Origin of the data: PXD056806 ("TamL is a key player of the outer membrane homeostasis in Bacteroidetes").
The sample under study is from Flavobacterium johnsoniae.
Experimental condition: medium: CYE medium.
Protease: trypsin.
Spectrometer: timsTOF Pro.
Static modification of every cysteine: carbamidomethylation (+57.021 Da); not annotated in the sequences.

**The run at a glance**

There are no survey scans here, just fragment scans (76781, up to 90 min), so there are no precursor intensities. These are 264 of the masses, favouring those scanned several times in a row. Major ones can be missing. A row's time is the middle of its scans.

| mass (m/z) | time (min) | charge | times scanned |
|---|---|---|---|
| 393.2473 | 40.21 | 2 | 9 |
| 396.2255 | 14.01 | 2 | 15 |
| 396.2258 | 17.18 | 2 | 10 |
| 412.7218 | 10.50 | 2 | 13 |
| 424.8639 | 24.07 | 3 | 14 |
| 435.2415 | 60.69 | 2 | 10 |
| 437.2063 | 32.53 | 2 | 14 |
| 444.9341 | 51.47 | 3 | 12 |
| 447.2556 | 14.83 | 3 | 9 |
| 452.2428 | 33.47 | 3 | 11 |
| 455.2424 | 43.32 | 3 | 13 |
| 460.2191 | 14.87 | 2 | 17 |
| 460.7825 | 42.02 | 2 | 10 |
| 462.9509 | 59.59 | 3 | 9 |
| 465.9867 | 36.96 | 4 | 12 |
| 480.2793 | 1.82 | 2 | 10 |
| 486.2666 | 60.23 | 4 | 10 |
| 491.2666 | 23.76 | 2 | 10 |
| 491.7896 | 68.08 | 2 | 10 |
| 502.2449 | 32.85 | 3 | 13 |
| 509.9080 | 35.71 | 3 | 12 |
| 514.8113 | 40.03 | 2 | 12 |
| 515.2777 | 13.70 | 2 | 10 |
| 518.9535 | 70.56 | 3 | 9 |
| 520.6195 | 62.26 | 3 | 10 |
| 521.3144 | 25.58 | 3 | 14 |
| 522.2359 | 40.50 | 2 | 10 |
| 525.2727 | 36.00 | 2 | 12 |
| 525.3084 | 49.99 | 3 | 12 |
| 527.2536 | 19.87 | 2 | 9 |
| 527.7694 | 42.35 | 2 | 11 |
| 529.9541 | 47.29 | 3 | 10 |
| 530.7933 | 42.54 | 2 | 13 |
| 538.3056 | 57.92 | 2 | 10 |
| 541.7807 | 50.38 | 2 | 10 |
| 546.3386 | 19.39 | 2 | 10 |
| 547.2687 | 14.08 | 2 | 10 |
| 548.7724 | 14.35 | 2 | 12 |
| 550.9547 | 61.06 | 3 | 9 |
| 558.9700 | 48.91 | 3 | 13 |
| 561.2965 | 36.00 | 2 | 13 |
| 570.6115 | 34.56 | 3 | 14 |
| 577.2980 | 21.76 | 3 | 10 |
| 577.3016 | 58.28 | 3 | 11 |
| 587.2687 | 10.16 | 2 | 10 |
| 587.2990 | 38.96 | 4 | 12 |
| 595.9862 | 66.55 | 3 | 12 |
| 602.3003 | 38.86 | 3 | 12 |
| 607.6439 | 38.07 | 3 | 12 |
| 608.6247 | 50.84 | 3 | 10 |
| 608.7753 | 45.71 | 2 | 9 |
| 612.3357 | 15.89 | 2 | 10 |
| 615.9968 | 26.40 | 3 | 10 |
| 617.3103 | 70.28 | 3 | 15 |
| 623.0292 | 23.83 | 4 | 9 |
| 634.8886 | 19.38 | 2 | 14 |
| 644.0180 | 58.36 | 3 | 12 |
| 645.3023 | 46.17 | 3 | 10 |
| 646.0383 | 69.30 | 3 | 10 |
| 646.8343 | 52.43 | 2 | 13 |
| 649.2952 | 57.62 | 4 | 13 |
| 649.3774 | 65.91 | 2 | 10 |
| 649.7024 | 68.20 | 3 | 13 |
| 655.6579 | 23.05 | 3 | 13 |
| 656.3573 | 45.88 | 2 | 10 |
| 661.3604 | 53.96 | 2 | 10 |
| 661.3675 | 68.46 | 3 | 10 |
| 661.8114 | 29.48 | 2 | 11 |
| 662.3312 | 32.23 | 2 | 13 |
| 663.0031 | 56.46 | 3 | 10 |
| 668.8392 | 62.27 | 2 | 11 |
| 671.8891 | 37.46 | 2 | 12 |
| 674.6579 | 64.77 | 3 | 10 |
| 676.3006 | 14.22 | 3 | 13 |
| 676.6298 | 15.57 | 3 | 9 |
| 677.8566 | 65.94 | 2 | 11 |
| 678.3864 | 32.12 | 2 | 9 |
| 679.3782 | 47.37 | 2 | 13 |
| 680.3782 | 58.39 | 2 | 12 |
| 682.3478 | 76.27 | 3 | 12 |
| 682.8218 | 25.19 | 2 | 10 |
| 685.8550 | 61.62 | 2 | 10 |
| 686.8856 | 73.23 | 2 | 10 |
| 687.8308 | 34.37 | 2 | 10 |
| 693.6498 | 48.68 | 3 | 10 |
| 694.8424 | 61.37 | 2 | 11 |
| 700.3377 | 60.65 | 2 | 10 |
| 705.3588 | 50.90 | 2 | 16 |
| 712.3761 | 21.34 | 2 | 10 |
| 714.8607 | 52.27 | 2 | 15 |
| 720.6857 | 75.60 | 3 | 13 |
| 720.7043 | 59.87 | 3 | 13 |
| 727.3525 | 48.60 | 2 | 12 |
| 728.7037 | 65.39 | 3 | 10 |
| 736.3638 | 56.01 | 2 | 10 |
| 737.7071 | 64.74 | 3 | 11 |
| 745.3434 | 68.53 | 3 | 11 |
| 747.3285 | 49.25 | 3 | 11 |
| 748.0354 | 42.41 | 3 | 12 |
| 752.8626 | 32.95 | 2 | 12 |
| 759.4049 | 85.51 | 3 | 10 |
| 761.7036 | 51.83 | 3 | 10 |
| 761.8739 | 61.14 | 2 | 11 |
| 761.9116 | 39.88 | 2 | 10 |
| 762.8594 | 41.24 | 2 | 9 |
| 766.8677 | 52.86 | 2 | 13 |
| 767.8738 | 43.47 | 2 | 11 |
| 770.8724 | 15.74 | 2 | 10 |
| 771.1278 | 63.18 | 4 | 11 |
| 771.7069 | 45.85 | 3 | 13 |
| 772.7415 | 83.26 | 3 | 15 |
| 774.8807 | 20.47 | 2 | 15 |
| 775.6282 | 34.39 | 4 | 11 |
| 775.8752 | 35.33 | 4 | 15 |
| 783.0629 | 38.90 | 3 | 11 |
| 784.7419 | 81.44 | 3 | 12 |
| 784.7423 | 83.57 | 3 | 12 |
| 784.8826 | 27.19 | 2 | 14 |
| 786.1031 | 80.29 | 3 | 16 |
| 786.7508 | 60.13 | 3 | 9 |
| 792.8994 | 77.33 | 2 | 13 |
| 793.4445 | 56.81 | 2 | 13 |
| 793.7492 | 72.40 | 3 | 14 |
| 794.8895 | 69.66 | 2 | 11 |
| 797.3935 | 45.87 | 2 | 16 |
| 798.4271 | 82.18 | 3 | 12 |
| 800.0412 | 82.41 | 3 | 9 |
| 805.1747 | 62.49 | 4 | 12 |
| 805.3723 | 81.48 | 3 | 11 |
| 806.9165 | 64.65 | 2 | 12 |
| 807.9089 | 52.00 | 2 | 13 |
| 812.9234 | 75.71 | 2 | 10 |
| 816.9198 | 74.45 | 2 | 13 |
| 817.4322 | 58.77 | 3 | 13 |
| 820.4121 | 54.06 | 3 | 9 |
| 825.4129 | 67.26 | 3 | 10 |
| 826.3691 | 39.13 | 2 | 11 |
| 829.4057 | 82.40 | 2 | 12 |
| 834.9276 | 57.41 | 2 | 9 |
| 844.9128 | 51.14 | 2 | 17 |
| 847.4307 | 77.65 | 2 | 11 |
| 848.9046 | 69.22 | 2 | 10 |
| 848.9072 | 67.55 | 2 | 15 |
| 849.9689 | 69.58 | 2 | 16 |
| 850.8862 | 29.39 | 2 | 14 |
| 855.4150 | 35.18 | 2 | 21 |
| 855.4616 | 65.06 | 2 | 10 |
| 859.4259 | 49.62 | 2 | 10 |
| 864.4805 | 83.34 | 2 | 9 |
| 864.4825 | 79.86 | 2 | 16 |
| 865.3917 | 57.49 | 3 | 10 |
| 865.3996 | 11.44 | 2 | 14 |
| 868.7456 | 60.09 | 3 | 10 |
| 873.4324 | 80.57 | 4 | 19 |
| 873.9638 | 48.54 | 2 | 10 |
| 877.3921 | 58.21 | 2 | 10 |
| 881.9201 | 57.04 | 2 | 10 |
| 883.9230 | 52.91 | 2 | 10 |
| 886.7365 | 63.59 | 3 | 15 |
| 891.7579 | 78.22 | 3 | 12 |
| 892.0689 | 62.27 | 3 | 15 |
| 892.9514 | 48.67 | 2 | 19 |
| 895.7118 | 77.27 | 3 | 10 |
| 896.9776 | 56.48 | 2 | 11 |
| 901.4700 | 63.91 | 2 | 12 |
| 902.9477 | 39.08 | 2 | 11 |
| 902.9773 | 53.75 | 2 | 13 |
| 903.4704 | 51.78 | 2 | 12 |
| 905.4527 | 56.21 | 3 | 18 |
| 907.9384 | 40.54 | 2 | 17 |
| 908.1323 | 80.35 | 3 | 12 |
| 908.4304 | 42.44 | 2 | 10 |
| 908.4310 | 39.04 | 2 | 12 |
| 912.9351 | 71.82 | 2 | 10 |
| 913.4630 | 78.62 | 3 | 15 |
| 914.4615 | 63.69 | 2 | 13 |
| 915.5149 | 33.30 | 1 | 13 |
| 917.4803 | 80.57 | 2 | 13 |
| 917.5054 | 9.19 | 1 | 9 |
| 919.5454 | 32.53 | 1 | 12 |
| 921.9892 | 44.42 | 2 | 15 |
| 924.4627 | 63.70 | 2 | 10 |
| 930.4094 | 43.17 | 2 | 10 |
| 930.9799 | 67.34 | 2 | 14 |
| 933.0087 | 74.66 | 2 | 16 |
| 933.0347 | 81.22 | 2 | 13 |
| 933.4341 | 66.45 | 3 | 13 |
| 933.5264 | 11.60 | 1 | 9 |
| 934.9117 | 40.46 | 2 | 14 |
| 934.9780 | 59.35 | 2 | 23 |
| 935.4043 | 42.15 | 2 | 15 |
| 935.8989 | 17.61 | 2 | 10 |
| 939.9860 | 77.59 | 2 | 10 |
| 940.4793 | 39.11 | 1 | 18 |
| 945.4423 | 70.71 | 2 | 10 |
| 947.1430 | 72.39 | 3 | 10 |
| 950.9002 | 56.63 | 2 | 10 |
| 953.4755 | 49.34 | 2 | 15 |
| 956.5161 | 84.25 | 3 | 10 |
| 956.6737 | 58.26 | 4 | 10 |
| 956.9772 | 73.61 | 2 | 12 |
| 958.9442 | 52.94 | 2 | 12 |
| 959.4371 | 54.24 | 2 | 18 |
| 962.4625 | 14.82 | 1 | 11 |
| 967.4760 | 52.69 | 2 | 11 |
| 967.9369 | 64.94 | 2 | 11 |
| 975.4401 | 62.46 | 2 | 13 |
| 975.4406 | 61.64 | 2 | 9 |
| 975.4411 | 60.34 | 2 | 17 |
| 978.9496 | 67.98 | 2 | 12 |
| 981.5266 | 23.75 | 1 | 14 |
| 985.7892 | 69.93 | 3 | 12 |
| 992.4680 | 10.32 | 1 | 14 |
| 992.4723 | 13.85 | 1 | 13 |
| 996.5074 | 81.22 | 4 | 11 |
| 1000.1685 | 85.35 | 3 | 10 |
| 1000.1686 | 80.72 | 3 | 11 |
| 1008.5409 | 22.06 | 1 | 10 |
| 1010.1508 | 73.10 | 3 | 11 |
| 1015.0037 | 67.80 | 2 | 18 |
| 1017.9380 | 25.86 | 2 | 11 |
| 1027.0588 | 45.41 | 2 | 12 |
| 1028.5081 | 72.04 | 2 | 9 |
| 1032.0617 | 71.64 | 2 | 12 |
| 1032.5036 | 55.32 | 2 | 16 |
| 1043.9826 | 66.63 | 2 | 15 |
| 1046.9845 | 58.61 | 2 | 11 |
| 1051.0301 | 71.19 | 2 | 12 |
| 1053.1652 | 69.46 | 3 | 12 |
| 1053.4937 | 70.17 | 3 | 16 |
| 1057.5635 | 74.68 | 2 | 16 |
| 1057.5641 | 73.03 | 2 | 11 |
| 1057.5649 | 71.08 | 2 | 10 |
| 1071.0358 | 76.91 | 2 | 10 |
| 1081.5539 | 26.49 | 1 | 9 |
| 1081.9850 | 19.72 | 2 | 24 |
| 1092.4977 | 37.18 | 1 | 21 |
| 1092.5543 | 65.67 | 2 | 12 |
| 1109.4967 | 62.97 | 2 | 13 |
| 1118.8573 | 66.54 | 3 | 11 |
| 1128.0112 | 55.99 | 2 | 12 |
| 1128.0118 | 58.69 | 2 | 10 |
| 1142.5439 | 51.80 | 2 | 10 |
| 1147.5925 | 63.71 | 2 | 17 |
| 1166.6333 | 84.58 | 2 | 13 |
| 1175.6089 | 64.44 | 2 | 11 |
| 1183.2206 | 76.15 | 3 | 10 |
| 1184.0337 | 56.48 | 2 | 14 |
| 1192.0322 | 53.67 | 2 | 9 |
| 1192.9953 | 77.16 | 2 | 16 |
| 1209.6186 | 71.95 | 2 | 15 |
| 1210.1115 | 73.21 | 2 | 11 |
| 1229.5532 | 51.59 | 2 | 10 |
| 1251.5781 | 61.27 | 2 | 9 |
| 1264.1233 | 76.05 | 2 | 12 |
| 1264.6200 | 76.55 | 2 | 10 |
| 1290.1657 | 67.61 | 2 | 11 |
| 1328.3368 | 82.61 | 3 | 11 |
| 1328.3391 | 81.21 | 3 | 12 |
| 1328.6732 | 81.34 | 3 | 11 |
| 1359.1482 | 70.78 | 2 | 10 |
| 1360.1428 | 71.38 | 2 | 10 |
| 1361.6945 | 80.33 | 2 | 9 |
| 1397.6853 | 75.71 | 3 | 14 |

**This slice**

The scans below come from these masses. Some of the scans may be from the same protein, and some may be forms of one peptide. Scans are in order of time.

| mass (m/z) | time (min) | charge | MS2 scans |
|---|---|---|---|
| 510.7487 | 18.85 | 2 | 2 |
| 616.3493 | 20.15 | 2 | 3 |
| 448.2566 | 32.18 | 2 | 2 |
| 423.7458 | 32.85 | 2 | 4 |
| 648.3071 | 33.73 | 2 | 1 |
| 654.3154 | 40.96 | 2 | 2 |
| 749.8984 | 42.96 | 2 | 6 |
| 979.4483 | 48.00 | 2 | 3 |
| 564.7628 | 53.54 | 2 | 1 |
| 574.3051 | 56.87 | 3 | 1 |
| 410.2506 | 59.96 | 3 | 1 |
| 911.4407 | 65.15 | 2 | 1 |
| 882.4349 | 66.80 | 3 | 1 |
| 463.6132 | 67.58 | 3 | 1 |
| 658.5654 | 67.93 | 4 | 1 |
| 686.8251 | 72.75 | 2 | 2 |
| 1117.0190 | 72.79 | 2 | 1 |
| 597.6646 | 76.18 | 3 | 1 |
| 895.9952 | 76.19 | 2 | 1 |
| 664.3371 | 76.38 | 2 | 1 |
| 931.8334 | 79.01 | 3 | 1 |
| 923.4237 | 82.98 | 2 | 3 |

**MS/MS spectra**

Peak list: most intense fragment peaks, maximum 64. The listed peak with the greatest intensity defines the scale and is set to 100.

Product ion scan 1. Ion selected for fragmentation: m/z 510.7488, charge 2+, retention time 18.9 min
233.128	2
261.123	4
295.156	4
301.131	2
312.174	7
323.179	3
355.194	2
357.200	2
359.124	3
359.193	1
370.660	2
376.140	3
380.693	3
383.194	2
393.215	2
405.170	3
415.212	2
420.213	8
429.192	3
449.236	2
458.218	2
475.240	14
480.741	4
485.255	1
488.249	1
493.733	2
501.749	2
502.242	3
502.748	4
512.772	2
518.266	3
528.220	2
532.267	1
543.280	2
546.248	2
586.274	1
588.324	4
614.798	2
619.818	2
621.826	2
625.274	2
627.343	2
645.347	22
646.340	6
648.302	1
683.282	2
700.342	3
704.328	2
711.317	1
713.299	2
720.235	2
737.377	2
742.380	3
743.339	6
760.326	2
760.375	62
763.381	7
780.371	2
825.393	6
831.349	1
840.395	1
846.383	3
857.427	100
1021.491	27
Best candidate: YPDGIYHR
How sure: 0.99
Source protein: TonB-dependent siderophore receptor (Fjoh_2280, A5FHK7)
Fragment annotation:
233.128	a2
261.123	b2
295.156	y2-17
301.131	YH internal
312.174	y2
323.179	y5^2
380.693	y6^2
383.194	PDGI internal
420.213	y7-18^2
458.218	y3-17
475.240	y3
501.749	p-18^2
502.242	p-17^2
502.748	p-17^2 isotope
546.248	b5
588.324	y4
645.347	y5
743.339	y6-17
760.375	y6
840.395	y7-17
846.383	b7
857.427	y7

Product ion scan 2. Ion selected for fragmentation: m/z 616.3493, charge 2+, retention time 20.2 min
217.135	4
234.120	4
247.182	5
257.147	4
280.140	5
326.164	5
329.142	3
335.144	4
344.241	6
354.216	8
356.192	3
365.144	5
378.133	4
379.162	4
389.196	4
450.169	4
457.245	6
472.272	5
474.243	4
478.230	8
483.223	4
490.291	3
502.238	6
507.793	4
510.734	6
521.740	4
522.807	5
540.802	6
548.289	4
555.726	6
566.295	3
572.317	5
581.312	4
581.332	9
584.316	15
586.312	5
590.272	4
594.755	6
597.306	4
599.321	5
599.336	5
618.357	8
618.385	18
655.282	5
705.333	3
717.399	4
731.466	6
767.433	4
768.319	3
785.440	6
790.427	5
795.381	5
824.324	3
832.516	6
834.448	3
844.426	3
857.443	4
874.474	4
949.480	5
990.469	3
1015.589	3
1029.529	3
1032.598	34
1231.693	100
Best candidate: AQAETIKIETK
How sure: 0.99
Source protein: Heavy metal efflux pump, CzcA family (Fjoh_3933, A5FCY3)
Fragment annotation:
472.272	y4-18
483.223	b5-18
490.291	y4
507.793	y9-18^2
572.317	y10-17^2
618.385	y5
731.466	y6
832.516	y7
1032.598	y9
1231.693	p

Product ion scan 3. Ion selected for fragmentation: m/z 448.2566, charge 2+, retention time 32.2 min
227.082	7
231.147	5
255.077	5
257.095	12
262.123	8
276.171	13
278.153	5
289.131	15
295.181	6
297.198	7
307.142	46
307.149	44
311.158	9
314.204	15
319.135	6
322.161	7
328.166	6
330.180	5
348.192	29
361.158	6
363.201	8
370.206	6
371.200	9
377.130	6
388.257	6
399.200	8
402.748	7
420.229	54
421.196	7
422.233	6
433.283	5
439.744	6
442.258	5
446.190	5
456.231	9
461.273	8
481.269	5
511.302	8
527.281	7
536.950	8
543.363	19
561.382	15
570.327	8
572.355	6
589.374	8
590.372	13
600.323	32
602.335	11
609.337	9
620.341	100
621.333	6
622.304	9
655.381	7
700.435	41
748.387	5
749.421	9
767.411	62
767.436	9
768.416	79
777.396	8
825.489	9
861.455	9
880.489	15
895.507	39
Best candidate: KFSILCK
How sure: 0.98
Source protein: TonB-dependent siderophore receptor (Fjoh_2280, A5FHK7)
Fragment annotation:
276.171	b2
289.131	y2-18
307.142	y2
314.204	SIL internal
330.180	FSI-18 internal
348.192	FSI internal
363.201	b3
420.229	y3
439.744	p-17^2
461.273	FSIL internal
572.355	b5-17
589.374	b5
602.335	y5-18
620.341	y5
767.411	y6
895.507	p

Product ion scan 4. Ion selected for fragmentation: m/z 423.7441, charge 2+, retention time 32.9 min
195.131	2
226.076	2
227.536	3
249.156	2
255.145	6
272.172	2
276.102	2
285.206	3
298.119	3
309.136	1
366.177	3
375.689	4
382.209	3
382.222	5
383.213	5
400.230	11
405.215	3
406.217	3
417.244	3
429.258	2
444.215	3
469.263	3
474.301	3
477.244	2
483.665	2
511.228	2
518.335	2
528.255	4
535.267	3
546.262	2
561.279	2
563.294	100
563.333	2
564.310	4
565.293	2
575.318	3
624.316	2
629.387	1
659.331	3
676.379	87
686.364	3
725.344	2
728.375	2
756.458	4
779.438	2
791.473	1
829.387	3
Best candidate: GLIYQPR
How sure: 0.98
Source protein: TonB-dependent siderophore receptor (Fjoh_2280, A5FHK7)
Fragment annotation:
255.145	y2-17
272.172	y2
382.222	y3-18
400.230	y3
405.215	IYQ internal
546.262	y4-17
563.294	y4
575.318	b5
676.379	y5

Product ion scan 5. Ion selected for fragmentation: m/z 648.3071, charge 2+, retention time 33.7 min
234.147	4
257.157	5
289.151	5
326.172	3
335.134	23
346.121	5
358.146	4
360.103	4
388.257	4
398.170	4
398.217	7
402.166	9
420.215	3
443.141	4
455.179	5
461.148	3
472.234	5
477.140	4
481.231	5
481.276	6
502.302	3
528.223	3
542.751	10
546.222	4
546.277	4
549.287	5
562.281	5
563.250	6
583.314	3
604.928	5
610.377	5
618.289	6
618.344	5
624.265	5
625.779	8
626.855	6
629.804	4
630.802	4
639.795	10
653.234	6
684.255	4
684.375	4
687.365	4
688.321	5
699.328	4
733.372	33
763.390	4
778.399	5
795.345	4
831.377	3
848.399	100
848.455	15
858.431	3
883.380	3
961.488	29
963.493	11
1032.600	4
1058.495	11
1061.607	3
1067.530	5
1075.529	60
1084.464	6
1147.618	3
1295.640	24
Best candidate: GYNLDDETIQK
How sure: 0.98
Source protein: 6-phosphogluconate dehydrogenase, decarboxylating (Fjoh_4799, A5FAH3)
Fragment annotation:
335.134	b3
360.103	DDE internal
388.257	y3
472.234	y8-18^2
546.222	b5-17
563.250	b5
618.344	y5
639.795	p-17^2
733.372	y6
831.377	y7-17
848.399	y7
961.488	y8
1058.495	y9-17
1075.529	y9

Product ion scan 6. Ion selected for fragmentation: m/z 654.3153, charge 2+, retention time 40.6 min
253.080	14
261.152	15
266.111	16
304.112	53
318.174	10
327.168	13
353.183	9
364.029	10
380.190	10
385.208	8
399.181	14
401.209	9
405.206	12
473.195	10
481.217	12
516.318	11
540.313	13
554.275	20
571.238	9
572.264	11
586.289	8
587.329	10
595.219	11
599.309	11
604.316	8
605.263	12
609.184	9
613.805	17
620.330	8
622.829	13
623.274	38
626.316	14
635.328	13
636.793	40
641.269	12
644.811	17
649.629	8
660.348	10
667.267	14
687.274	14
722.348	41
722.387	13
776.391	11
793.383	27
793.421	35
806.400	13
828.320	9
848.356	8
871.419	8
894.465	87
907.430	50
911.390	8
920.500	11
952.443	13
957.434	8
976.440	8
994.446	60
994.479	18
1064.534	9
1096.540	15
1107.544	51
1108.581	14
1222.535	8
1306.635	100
Best candidate: AEISNAVSEMEK
How sure: 0.99
Source protein: Heavy metal efflux pump, CzcA family (Fjoh_3933, A5FCY3)
Fragment annotation:
401.209	b4
554.275	y10^2
586.289	b6
605.263	y5-18
623.274	y5
722.348	y6
793.383	y7
907.430	y8
976.440	y9-18
994.446	y9
1107.544	y10

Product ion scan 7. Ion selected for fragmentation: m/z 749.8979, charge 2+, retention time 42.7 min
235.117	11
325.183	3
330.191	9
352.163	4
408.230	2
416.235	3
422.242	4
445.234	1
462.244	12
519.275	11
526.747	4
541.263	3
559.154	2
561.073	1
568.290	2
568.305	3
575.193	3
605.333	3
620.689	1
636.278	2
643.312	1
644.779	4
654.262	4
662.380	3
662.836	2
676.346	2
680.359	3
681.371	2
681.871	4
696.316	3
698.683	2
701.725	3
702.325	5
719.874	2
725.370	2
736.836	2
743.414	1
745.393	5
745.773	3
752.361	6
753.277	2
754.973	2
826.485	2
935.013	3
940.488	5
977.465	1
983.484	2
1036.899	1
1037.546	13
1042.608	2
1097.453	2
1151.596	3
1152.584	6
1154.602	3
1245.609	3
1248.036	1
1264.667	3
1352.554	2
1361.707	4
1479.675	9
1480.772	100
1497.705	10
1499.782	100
Best candidate: HPINPPYLYTQR
How sure: 0.99
Source protein: Tellurite resistance protein TerB (SAMN05444388_11152, A0A1M5TAX4)
Fragment annotation:
235.117	b2
330.191	b3-18
462.244	b4
519.275	y8^2
662.836	b11^2
681.371	y11^2
940.488	y7
1037.546	y8
1151.596	y9
1264.667	y10
1361.707	y11

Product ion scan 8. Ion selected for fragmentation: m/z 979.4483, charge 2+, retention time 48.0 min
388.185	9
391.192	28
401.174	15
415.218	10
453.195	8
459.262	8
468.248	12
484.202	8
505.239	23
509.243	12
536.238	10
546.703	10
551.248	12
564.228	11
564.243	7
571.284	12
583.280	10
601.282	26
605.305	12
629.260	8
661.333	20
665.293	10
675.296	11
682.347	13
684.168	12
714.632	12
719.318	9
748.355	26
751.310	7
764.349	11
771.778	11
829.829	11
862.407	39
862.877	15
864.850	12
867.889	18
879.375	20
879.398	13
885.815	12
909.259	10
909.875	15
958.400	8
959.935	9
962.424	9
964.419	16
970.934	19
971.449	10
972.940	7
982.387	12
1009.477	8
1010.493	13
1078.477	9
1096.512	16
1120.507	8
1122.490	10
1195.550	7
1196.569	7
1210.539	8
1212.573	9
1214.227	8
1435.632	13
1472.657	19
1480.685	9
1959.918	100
Best candidate: TVVDADYGQFNSGVNDTR
How sure: 0.99
Source protein: Heavy metal efflux pump, CzcA family (Fjoh_3933, A5FCY3)
Fragment annotation:
391.192	y3
415.218	b4
468.248	b5-18
505.239	y4
583.280	b6-18
601.282	b6
661.333	y6
748.355	y7
764.349	b7
862.407	y8
879.398	y16^2
970.934	p-17^2
1009.477	y9
1078.477	b10-18
1096.512	b10
1120.507	y10-17
1210.539	b11
1435.632	b14-18
1472.657	y13

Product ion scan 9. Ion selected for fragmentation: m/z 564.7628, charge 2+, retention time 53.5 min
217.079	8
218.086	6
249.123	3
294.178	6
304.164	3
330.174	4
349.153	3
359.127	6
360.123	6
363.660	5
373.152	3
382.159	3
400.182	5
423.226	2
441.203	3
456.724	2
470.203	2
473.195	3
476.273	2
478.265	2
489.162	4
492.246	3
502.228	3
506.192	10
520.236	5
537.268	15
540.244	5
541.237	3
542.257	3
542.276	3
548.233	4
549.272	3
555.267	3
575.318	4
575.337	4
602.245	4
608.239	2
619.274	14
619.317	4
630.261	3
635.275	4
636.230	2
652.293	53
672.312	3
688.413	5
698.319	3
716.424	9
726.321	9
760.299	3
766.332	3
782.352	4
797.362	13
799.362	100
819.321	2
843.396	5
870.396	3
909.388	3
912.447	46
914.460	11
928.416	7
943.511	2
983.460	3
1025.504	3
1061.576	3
Best candidate: SELFDNEFK
How sure: 0.99
Source protein: Tellurite resistance protein TerB (SAMN05444388_11152, A0A1M5TAX4)
Fragment annotation:
217.079	b2
294.178	y2
400.182	y6^2
423.226	y3
456.724	y7^2
520.236	y4-17
537.268	y4
635.275	y5-17
652.293	y5
799.362	y6
912.447	y7

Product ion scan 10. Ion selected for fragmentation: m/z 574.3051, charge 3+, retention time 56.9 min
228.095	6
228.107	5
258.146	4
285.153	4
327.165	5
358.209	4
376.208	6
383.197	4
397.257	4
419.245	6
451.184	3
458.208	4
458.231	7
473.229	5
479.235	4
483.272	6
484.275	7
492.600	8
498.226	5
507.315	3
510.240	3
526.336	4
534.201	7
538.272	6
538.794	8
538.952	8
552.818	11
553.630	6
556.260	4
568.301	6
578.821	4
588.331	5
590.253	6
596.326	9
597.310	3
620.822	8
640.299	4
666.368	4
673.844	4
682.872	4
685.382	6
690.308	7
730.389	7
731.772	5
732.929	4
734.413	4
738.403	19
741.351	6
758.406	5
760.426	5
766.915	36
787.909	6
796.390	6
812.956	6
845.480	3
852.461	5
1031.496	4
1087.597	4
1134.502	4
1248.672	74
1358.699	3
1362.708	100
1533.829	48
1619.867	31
Best candidate: TSGLNGSFIEGDRLVR
How sure: 0.99
Source protein: TonB-dependent siderophore receptor (Fjoh_2280, A5FHK7)
Fragment annotation:
228.095	b3-18
258.146	SGL internal
358.209	y6^2
473.229	b5
492.600	y13^3
526.336	y4-17
552.818	y9^2
568.301	p-18^3
596.326	y10^2
738.403	y13^2
758.406	y14-17^2
766.915	y14^2
1087.597	y9-17
1248.672	y11
1362.708	y12
1619.867	y15

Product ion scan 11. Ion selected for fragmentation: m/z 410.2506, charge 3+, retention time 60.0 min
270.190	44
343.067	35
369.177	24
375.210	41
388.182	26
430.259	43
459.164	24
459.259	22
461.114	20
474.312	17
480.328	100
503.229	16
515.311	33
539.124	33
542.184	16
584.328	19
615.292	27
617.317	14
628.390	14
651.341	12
Best candidate: LRPIFEAIAAK
How sure: 0.60
Source protein: 6-phosphogluconate dehydrogenase, decarboxylating (Fjoh_4799, A5FAH3), if the peptide is right
Fragment annotation:
270.190	b2
375.210	y7^2
480.328	b4

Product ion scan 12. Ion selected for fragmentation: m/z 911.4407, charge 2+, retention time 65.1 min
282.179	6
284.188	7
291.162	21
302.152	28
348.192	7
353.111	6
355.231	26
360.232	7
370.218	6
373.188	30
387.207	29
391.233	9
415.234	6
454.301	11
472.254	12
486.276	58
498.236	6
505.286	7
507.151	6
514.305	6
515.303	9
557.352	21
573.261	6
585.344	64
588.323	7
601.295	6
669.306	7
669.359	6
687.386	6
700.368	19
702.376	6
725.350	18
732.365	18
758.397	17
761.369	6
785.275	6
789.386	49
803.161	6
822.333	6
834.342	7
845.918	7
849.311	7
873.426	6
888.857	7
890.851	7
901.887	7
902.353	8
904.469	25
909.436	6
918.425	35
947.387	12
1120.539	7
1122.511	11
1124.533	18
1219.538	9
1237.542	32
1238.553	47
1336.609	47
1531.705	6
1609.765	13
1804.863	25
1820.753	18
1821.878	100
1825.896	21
Best candidate: MAVALVDGFEGNNNVGSK
How sure: 0.99
Source protein: beta-glucosidase (Fjoh_1564, A5FJM2)
Fragment annotation:
291.162	y3
302.152	b3
355.231	AVAL internal
373.188	b4
486.276	b5
585.344	b6
601.295	y6-17
700.368	b7
725.350	y14^2
732.365	y7
789.386	y8
845.918	y17^2
904.469	b9
918.425	y9
1122.511	y11
1219.538	y12-18
1237.542	y12
1238.553	y12 isotope
1336.609	y13
1531.705	b15
1821.878	p

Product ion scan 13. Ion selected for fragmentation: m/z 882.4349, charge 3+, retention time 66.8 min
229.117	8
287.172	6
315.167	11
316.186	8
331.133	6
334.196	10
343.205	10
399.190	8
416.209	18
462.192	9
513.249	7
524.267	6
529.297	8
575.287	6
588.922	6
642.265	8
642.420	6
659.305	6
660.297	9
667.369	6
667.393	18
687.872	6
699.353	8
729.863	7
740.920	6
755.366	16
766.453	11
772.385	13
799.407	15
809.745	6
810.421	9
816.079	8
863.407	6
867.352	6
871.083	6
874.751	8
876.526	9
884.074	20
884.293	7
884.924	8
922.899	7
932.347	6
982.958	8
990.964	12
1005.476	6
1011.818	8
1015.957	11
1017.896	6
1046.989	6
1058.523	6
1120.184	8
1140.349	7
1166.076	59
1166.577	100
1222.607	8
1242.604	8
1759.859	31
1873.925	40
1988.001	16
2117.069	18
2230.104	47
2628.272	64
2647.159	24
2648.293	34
Best candidate: SNITNELNYTVHENYSVNPIAPR
How sure: 0.99
Source protein: TonB-dependent siderophore receptor (Fjoh_2280, A5FHK7)
Fragment annotation:
287.172	a3
315.167	b3
334.196	y6^2
343.205	y3
399.190	b4-17
416.209	b4
642.265	b6-17
659.305	b6
667.393	y6
755.366	b7-17
766.453	y7
772.385	b7
1046.989	b18^2
1058.523	y18^2
1166.076	y20^2
1166.577	y20^2 isotope
1222.607	y21^2
1242.604	y11-17
1759.859	y15
1873.925	y16
2230.104	y19

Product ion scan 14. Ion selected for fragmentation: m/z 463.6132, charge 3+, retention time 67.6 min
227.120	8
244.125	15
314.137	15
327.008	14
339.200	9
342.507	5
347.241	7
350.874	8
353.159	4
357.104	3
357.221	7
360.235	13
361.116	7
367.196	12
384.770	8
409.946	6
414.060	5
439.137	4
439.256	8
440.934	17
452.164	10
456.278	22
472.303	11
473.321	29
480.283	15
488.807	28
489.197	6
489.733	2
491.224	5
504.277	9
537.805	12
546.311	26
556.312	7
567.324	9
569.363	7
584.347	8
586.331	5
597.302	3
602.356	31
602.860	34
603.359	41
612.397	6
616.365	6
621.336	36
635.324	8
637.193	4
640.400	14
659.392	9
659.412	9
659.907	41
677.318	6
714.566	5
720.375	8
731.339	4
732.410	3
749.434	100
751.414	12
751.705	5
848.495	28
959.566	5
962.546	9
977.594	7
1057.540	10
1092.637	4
Best candidate: ALLDKVFELGRK
How sure: 0.99
Source protein: GTP cyclohydrolase (SAMN05444388_105167, A0A1M5NY42)
Fragment annotation:
360.235	y3
456.278	LDKV internal
473.321	y4
480.283	y8-17^2
488.807	y8^2
504.277	KVFE internal
537.805	y9-17^2
546.311	y9^2
584.347	y5-18
602.356	y5
602.860	y10^2
603.359	y10^2 isotope
640.400	b6
659.392	y11^2
732.410	y6-17
749.434	y6
848.495	y7
959.566	y8-17

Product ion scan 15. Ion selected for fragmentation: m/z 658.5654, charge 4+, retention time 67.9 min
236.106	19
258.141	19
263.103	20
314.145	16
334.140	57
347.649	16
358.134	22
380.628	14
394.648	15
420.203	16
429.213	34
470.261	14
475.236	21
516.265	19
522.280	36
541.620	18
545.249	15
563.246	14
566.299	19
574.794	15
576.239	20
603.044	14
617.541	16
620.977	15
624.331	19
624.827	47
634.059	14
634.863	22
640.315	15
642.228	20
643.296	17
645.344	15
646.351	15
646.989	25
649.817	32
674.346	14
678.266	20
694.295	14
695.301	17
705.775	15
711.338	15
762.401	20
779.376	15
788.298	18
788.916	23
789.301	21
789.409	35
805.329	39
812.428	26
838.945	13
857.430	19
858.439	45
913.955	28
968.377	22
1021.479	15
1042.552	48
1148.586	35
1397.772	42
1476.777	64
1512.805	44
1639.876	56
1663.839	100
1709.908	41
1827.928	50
Compared with scan 1, the neutral mass is about 1610.75 Da heavier. The peaks in common include that scan's y3, y5 and y7.
Best candidate: FGGWNDQYSTDLVKYPDGIYHR
How sure: 0.90
Source protein: TonB-dependent siderophore receptor (Fjoh_2280, A5FHK7)
Fragment annotation:
358.134	NDQ internal
429.213	y7^2
475.236	y3
574.794	y9^2
624.331	y10^2
645.344	y5
788.298	b7-17
788.916	y13^2
805.329	b7
857.430	y7
913.955	y15^2
968.377	b8
1148.586	y9
1663.839	y14
Probably co-isolated: DFAQNELLPGVIERDEK/3 at m/z 658.34, with b2 263.103, b3 334.140, b5 576.239, y6 789.409, y9 1042.552

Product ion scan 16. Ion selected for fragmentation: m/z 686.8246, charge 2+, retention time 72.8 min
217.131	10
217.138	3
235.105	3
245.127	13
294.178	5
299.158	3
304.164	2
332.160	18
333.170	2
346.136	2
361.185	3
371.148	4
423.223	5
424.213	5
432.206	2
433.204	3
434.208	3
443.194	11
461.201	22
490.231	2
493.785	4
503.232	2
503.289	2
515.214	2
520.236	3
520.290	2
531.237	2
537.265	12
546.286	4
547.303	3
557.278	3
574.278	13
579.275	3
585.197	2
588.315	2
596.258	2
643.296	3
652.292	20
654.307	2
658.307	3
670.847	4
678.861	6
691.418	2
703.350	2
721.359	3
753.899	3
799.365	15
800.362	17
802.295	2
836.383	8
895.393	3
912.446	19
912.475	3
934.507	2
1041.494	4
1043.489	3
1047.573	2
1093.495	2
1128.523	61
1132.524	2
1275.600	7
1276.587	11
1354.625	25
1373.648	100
Relative to scan 9, this peptide measures about 244.12 Da heavier. Recurring here: scan 9's y2, y3, y4, y5, y6 and y7. Shifted by that mass: that scan's b2 to 461.201 (b4 here).
Best candidate: PFSELFDNEFK
How sure: 0.99
Source protein: Tellurite resistance protein TerB (SAMN05444388_11152, A0A1M5TAX4)
Fragment annotation:
217.131	a2
245.127	b2
294.178	y2
304.164	a3
332.160	b3
423.223	y3
443.194	b4-18
461.201	b4
490.231	LFDN internal
520.236	y4-17
537.265	y4
574.278	b5
652.292	y5
703.350	b6-18
721.359	b6
799.365	y6
836.383	b7
912.446	y7
1041.494	y8
1128.523	y9
1275.600	y10

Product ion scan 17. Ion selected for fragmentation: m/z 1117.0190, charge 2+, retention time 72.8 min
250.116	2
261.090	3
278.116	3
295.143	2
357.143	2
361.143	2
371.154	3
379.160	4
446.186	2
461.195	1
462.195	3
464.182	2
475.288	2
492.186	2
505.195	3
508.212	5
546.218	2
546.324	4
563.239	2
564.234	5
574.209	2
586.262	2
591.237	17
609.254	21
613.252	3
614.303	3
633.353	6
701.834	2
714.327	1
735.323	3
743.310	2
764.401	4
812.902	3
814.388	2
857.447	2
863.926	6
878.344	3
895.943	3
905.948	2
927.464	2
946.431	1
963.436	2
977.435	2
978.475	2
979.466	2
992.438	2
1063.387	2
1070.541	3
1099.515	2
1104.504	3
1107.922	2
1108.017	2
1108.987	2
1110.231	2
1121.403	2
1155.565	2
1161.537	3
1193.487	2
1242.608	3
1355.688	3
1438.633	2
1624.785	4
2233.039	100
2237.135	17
Best candidate: NYTETPGDISDLYMSASQIK
How sure: 0.99
Source protein: beta-glucosidase (Fjoh_1564, A5FJM2)
Fragment annotation:
250.116	a2
261.090	b2-17
278.116	b2
371.154	TPGD internal
379.160	b3
475.288	y4
508.212	b4
546.324	y5
591.237	b5-18
609.254	b5
633.353	y6
764.401	y7
812.902	y15^2
878.344	b8
927.464	y8
978.475	y18^2
1108.017	p-18^2
1155.565	y10
1193.487	b11
1242.608	y11
1355.688	y12
1624.785	y15
2233.039	p

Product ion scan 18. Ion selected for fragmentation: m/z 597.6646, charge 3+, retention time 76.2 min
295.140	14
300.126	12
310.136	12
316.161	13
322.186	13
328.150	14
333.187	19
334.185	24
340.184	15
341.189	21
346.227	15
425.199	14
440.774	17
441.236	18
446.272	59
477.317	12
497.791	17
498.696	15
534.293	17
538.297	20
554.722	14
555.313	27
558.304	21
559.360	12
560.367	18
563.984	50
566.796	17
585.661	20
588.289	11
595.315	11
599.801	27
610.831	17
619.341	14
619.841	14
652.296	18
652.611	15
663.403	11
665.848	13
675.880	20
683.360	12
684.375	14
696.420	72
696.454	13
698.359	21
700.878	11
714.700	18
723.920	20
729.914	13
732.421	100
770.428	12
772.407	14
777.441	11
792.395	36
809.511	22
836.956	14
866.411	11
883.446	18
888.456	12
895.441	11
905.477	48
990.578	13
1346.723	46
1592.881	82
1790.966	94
Best candidate: TPELLENNAIHLLWK
How sure: 0.99
Source protein: GTP cyclohydrolase (SAMN05444388_105167, A0A1M5NY42)
Fragment annotation:
310.136	b3-18
316.161	y2-17
322.186	AIH internal
328.150	b3
333.187	y2
340.184	PEL internal
440.774	y7^2
441.236	b4
446.272	y3
477.317	IHLL internal
497.791	y8^2
559.360	y4
563.984	y14^3
610.831	y10-17^2
619.341	y10^2
619.841	y10^2 isotope
675.880	y11^2
683.360	b6
696.420	y5
732.421	y12^2
809.511	y6
836.956	y14-17^2
1592.881	y13

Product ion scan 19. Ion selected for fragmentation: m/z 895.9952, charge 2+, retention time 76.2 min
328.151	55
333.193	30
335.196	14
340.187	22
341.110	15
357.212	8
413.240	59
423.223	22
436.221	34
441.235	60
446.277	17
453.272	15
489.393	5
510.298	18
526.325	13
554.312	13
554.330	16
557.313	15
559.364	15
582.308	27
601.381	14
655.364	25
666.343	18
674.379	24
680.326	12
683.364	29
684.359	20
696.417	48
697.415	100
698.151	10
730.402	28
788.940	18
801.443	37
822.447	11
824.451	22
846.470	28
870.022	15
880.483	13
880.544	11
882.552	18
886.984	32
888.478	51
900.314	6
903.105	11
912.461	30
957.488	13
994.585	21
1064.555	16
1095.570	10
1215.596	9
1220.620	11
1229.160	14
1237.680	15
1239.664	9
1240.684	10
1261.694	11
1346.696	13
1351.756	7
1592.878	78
The same neutral mass as scan 18, at another charge and at about the same time. The peaks in common include that scan's b3, b4, b6, y2, y3, y4, y5 and y13.
Best candidate: TPELLENNAIHLLWK
How sure: 0.99
Source protein: GTP cyclohydrolase (SAMN05444388_105167, A0A1M5NY42)
Fragment annotation:
328.151	b3
333.193	y2
340.187	PEL internal
413.240	a4
423.223	b4-18
441.235	b4
446.277	y3
453.272	PELL internal
526.325	a5
554.312	b5
559.364	y4
655.364	a6
683.364	b6
696.417	y5
880.544	y7
886.984	p-18^2
994.585	y8
1095.570	b10
1215.596	b11-17
1237.680	y10
1592.878	y13

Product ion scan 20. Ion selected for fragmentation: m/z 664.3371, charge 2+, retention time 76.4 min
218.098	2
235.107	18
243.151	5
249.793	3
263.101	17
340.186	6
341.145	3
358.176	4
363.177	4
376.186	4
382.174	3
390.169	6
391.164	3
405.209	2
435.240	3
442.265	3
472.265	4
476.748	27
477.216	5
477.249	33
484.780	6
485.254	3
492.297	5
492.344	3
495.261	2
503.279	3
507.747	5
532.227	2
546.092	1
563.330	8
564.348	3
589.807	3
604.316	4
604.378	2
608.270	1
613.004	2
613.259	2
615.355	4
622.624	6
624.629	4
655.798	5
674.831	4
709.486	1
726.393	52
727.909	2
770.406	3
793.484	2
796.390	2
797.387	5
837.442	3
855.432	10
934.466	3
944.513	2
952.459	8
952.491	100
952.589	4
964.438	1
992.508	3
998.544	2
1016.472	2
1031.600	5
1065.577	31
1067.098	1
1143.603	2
Best candidate: DFLPEYAFIGR
How sure: 0.99
Source protein: Probable GTP-binding protein EngB (engB, A5FIZ1)
Fragment annotation:
235.107	a2
263.101	b2
340.186	LPE internal
358.176	b3-18
376.186	b3
382.174	YAF internal
390.169	PEY internal
476.748	y8^2
492.297	y4
495.261	YAFI internal
563.330	y5
608.270	PEYAF internal
726.393	y6
837.442	y7-18
855.432	y7
934.466	y8-18
952.491	y8
1065.577	y9

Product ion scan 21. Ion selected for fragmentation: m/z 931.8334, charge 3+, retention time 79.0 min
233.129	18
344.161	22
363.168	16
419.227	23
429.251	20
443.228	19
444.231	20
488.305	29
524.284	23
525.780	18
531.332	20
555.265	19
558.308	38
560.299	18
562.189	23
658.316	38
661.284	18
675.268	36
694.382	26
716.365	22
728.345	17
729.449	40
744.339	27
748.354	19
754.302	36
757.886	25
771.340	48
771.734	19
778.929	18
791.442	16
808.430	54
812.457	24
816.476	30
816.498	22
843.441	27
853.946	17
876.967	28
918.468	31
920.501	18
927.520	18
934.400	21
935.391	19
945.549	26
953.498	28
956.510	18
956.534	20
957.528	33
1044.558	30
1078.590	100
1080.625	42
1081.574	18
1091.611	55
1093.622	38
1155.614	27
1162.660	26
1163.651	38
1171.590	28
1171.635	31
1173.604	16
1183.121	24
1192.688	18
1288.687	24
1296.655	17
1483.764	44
Best candidate: AFPIGAGQTISQPYTVAFQSQLLEVK
How sure: 0.90
Source protein: Protein-L-isoaspartate O-methyltransferase (pcm, A5FEA5)
Fragment annotation:
429.251	b4
488.305	y4
729.449	y6
816.476	y7
843.441	b9
927.520	y8-17
956.510	b10
1081.574	y19-18^2
1091.611	y9
1162.660	y10
1171.590	b12
1183.121	y22^2

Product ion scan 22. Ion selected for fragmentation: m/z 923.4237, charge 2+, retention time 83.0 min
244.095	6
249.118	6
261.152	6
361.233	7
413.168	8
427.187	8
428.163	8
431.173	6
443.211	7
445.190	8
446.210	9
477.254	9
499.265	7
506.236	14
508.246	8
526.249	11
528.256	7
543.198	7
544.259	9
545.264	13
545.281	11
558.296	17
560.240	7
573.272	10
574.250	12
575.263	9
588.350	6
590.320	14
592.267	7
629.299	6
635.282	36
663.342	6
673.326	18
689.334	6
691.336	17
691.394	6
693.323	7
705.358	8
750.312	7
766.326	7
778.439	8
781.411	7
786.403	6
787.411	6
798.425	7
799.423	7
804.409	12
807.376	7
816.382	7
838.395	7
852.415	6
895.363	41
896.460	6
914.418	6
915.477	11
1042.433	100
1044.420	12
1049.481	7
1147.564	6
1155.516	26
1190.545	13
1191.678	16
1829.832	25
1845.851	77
Best candidate: VDLDTFLFEMENMNK
How sure: 0.99
Source protein: Tellurite resistance protein TerB (SAMN05444388_11152, A0A1M5TAX4)
Fragment annotation:
261.152	y2
443.211	b4
445.190	DLDT internal
506.236	y4
526.249	b5-18
544.259	b5
635.282	y5
673.326	b6-18
691.336	b6
693.323	y11-18^2
766.326	y6
786.403	b7-18
787.411	b7-18 isotope
804.409	b7
807.376	y13-18^2
816.382	y13^2
895.363	y7
914.418	p-18^2
1042.433	y8
1155.516	y9

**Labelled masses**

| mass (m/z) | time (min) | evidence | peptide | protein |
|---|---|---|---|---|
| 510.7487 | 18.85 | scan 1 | YPDGIYHR | TonB-dependent siderophore receptor (A5FHK7) |
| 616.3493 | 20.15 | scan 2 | AQAETIKIETK | Heavy metal efflux pump, CzcA family (A5FCY3) |
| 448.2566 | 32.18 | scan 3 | KFSILCK | TonB-dependent siderophore receptor (A5FHK7) |
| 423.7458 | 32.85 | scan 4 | GLIYQPR | TonB-dependent siderophore receptor (A5FHK7) |
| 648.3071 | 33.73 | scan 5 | GYNLDDETIQK | 6-phosphogluconate dehydrogenase, decarboxylating (A5FAH3) |
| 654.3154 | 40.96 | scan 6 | AEISNAVSEMEK | Heavy metal efflux pump, CzcA family (A5FCY3) |
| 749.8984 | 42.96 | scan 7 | HPINPPYLYTQR | Tellurite resistance protein TerB (A0A1M5TAX4) |
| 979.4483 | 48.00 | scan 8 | TVVDADYGQFNSGVNDTR | Heavy metal efflux pump, CzcA family (A5FCY3) |
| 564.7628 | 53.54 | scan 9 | SELFDNEFK | Tellurite resistance protein TerB (A0A1M5TAX4) |
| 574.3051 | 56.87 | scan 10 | TSGLNGSFIEGDRLVR | TonB-dependent siderophore receptor (A5FHK7) |
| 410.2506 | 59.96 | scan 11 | LRPIFEAIAAK (uncertain) | 6-phosphogluconate dehydrogenase, decarboxylating (A5FAH3), if the peptide is right |
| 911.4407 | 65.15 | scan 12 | MAVALVDGFEGNNNVGSK | beta-glucosidase (A5FJM2) |
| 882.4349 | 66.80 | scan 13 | SNITNELNYTVHENYSVNPIAPR | TonB-dependent siderophore receptor (A5FHK7) |
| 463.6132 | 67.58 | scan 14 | ALLDKVFELGRK | GTP cyclohydrolase (A0A1M5NY42) |
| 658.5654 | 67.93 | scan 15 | FGGWNDQYSTDLVKYPDGIYHR | TonB-dependent siderophore receptor (A5FHK7) |
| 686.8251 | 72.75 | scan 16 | PFSELFDNEFK | Tellurite resistance protein TerB (A0A1M5TAX4) |
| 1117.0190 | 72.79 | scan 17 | NYTETPGDISDLYMSASQIK | beta-glucosidase (A5FJM2) |
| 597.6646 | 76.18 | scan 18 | TPELLENNAIHLLWK | GTP cyclohydrolase (A0A1M5NY42) |
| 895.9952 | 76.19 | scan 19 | TPELLENNAIHLLWK | GTP cyclohydrolase (A0A1M5NY42) |
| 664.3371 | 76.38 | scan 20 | DFLPEYAFIGR | engB |
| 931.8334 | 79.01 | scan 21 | AFPIGAGQTISQPYTVAFQSQLLEVK | pcm |
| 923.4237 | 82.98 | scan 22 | VDLDTFLFEMENMNK | Tellurite resistance protein TerB (A0A1M5TAX4) |

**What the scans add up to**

- Scans 1, 3, 4, 10, 13 and 15: 6 peptides of TonB-dependent siderophore receptor (Fjoh_2280, A5FHK7). These scans cover residues 486-492, 611-626, 661-682, 702-708 and 710-732 of its 742 residues.
- Scans 2, 6 and 8: 3 peptides of Heavy metal efflux pump, CzcA family (Fjoh_3933, A5FCY3). These scans cover residues 1111-1128 and 1366-1388 of its 1459 residues.
- Scans 7, 9, 16 and 22: 4 peptides of Tellurite resistance protein TerB (SAMN05444388_11152, A0A1M5TAX4). These scans cover residues 2-12, 64-75 and 129-143 of its 143 residues.
- Scans 12 and 17: 2 peptides of beta-glucosidase (Fjoh_1564, A5FJM2). These scans cover residues 200-217 and 513-532 of its 755 residues.
- Scans 14, 18 and 19: 2 peptides of GTP cyclohydrolase (SAMN05444388_105167, A0A1M5NY42). These scans cover residues 103-114 and 341-355 of its 372 residues.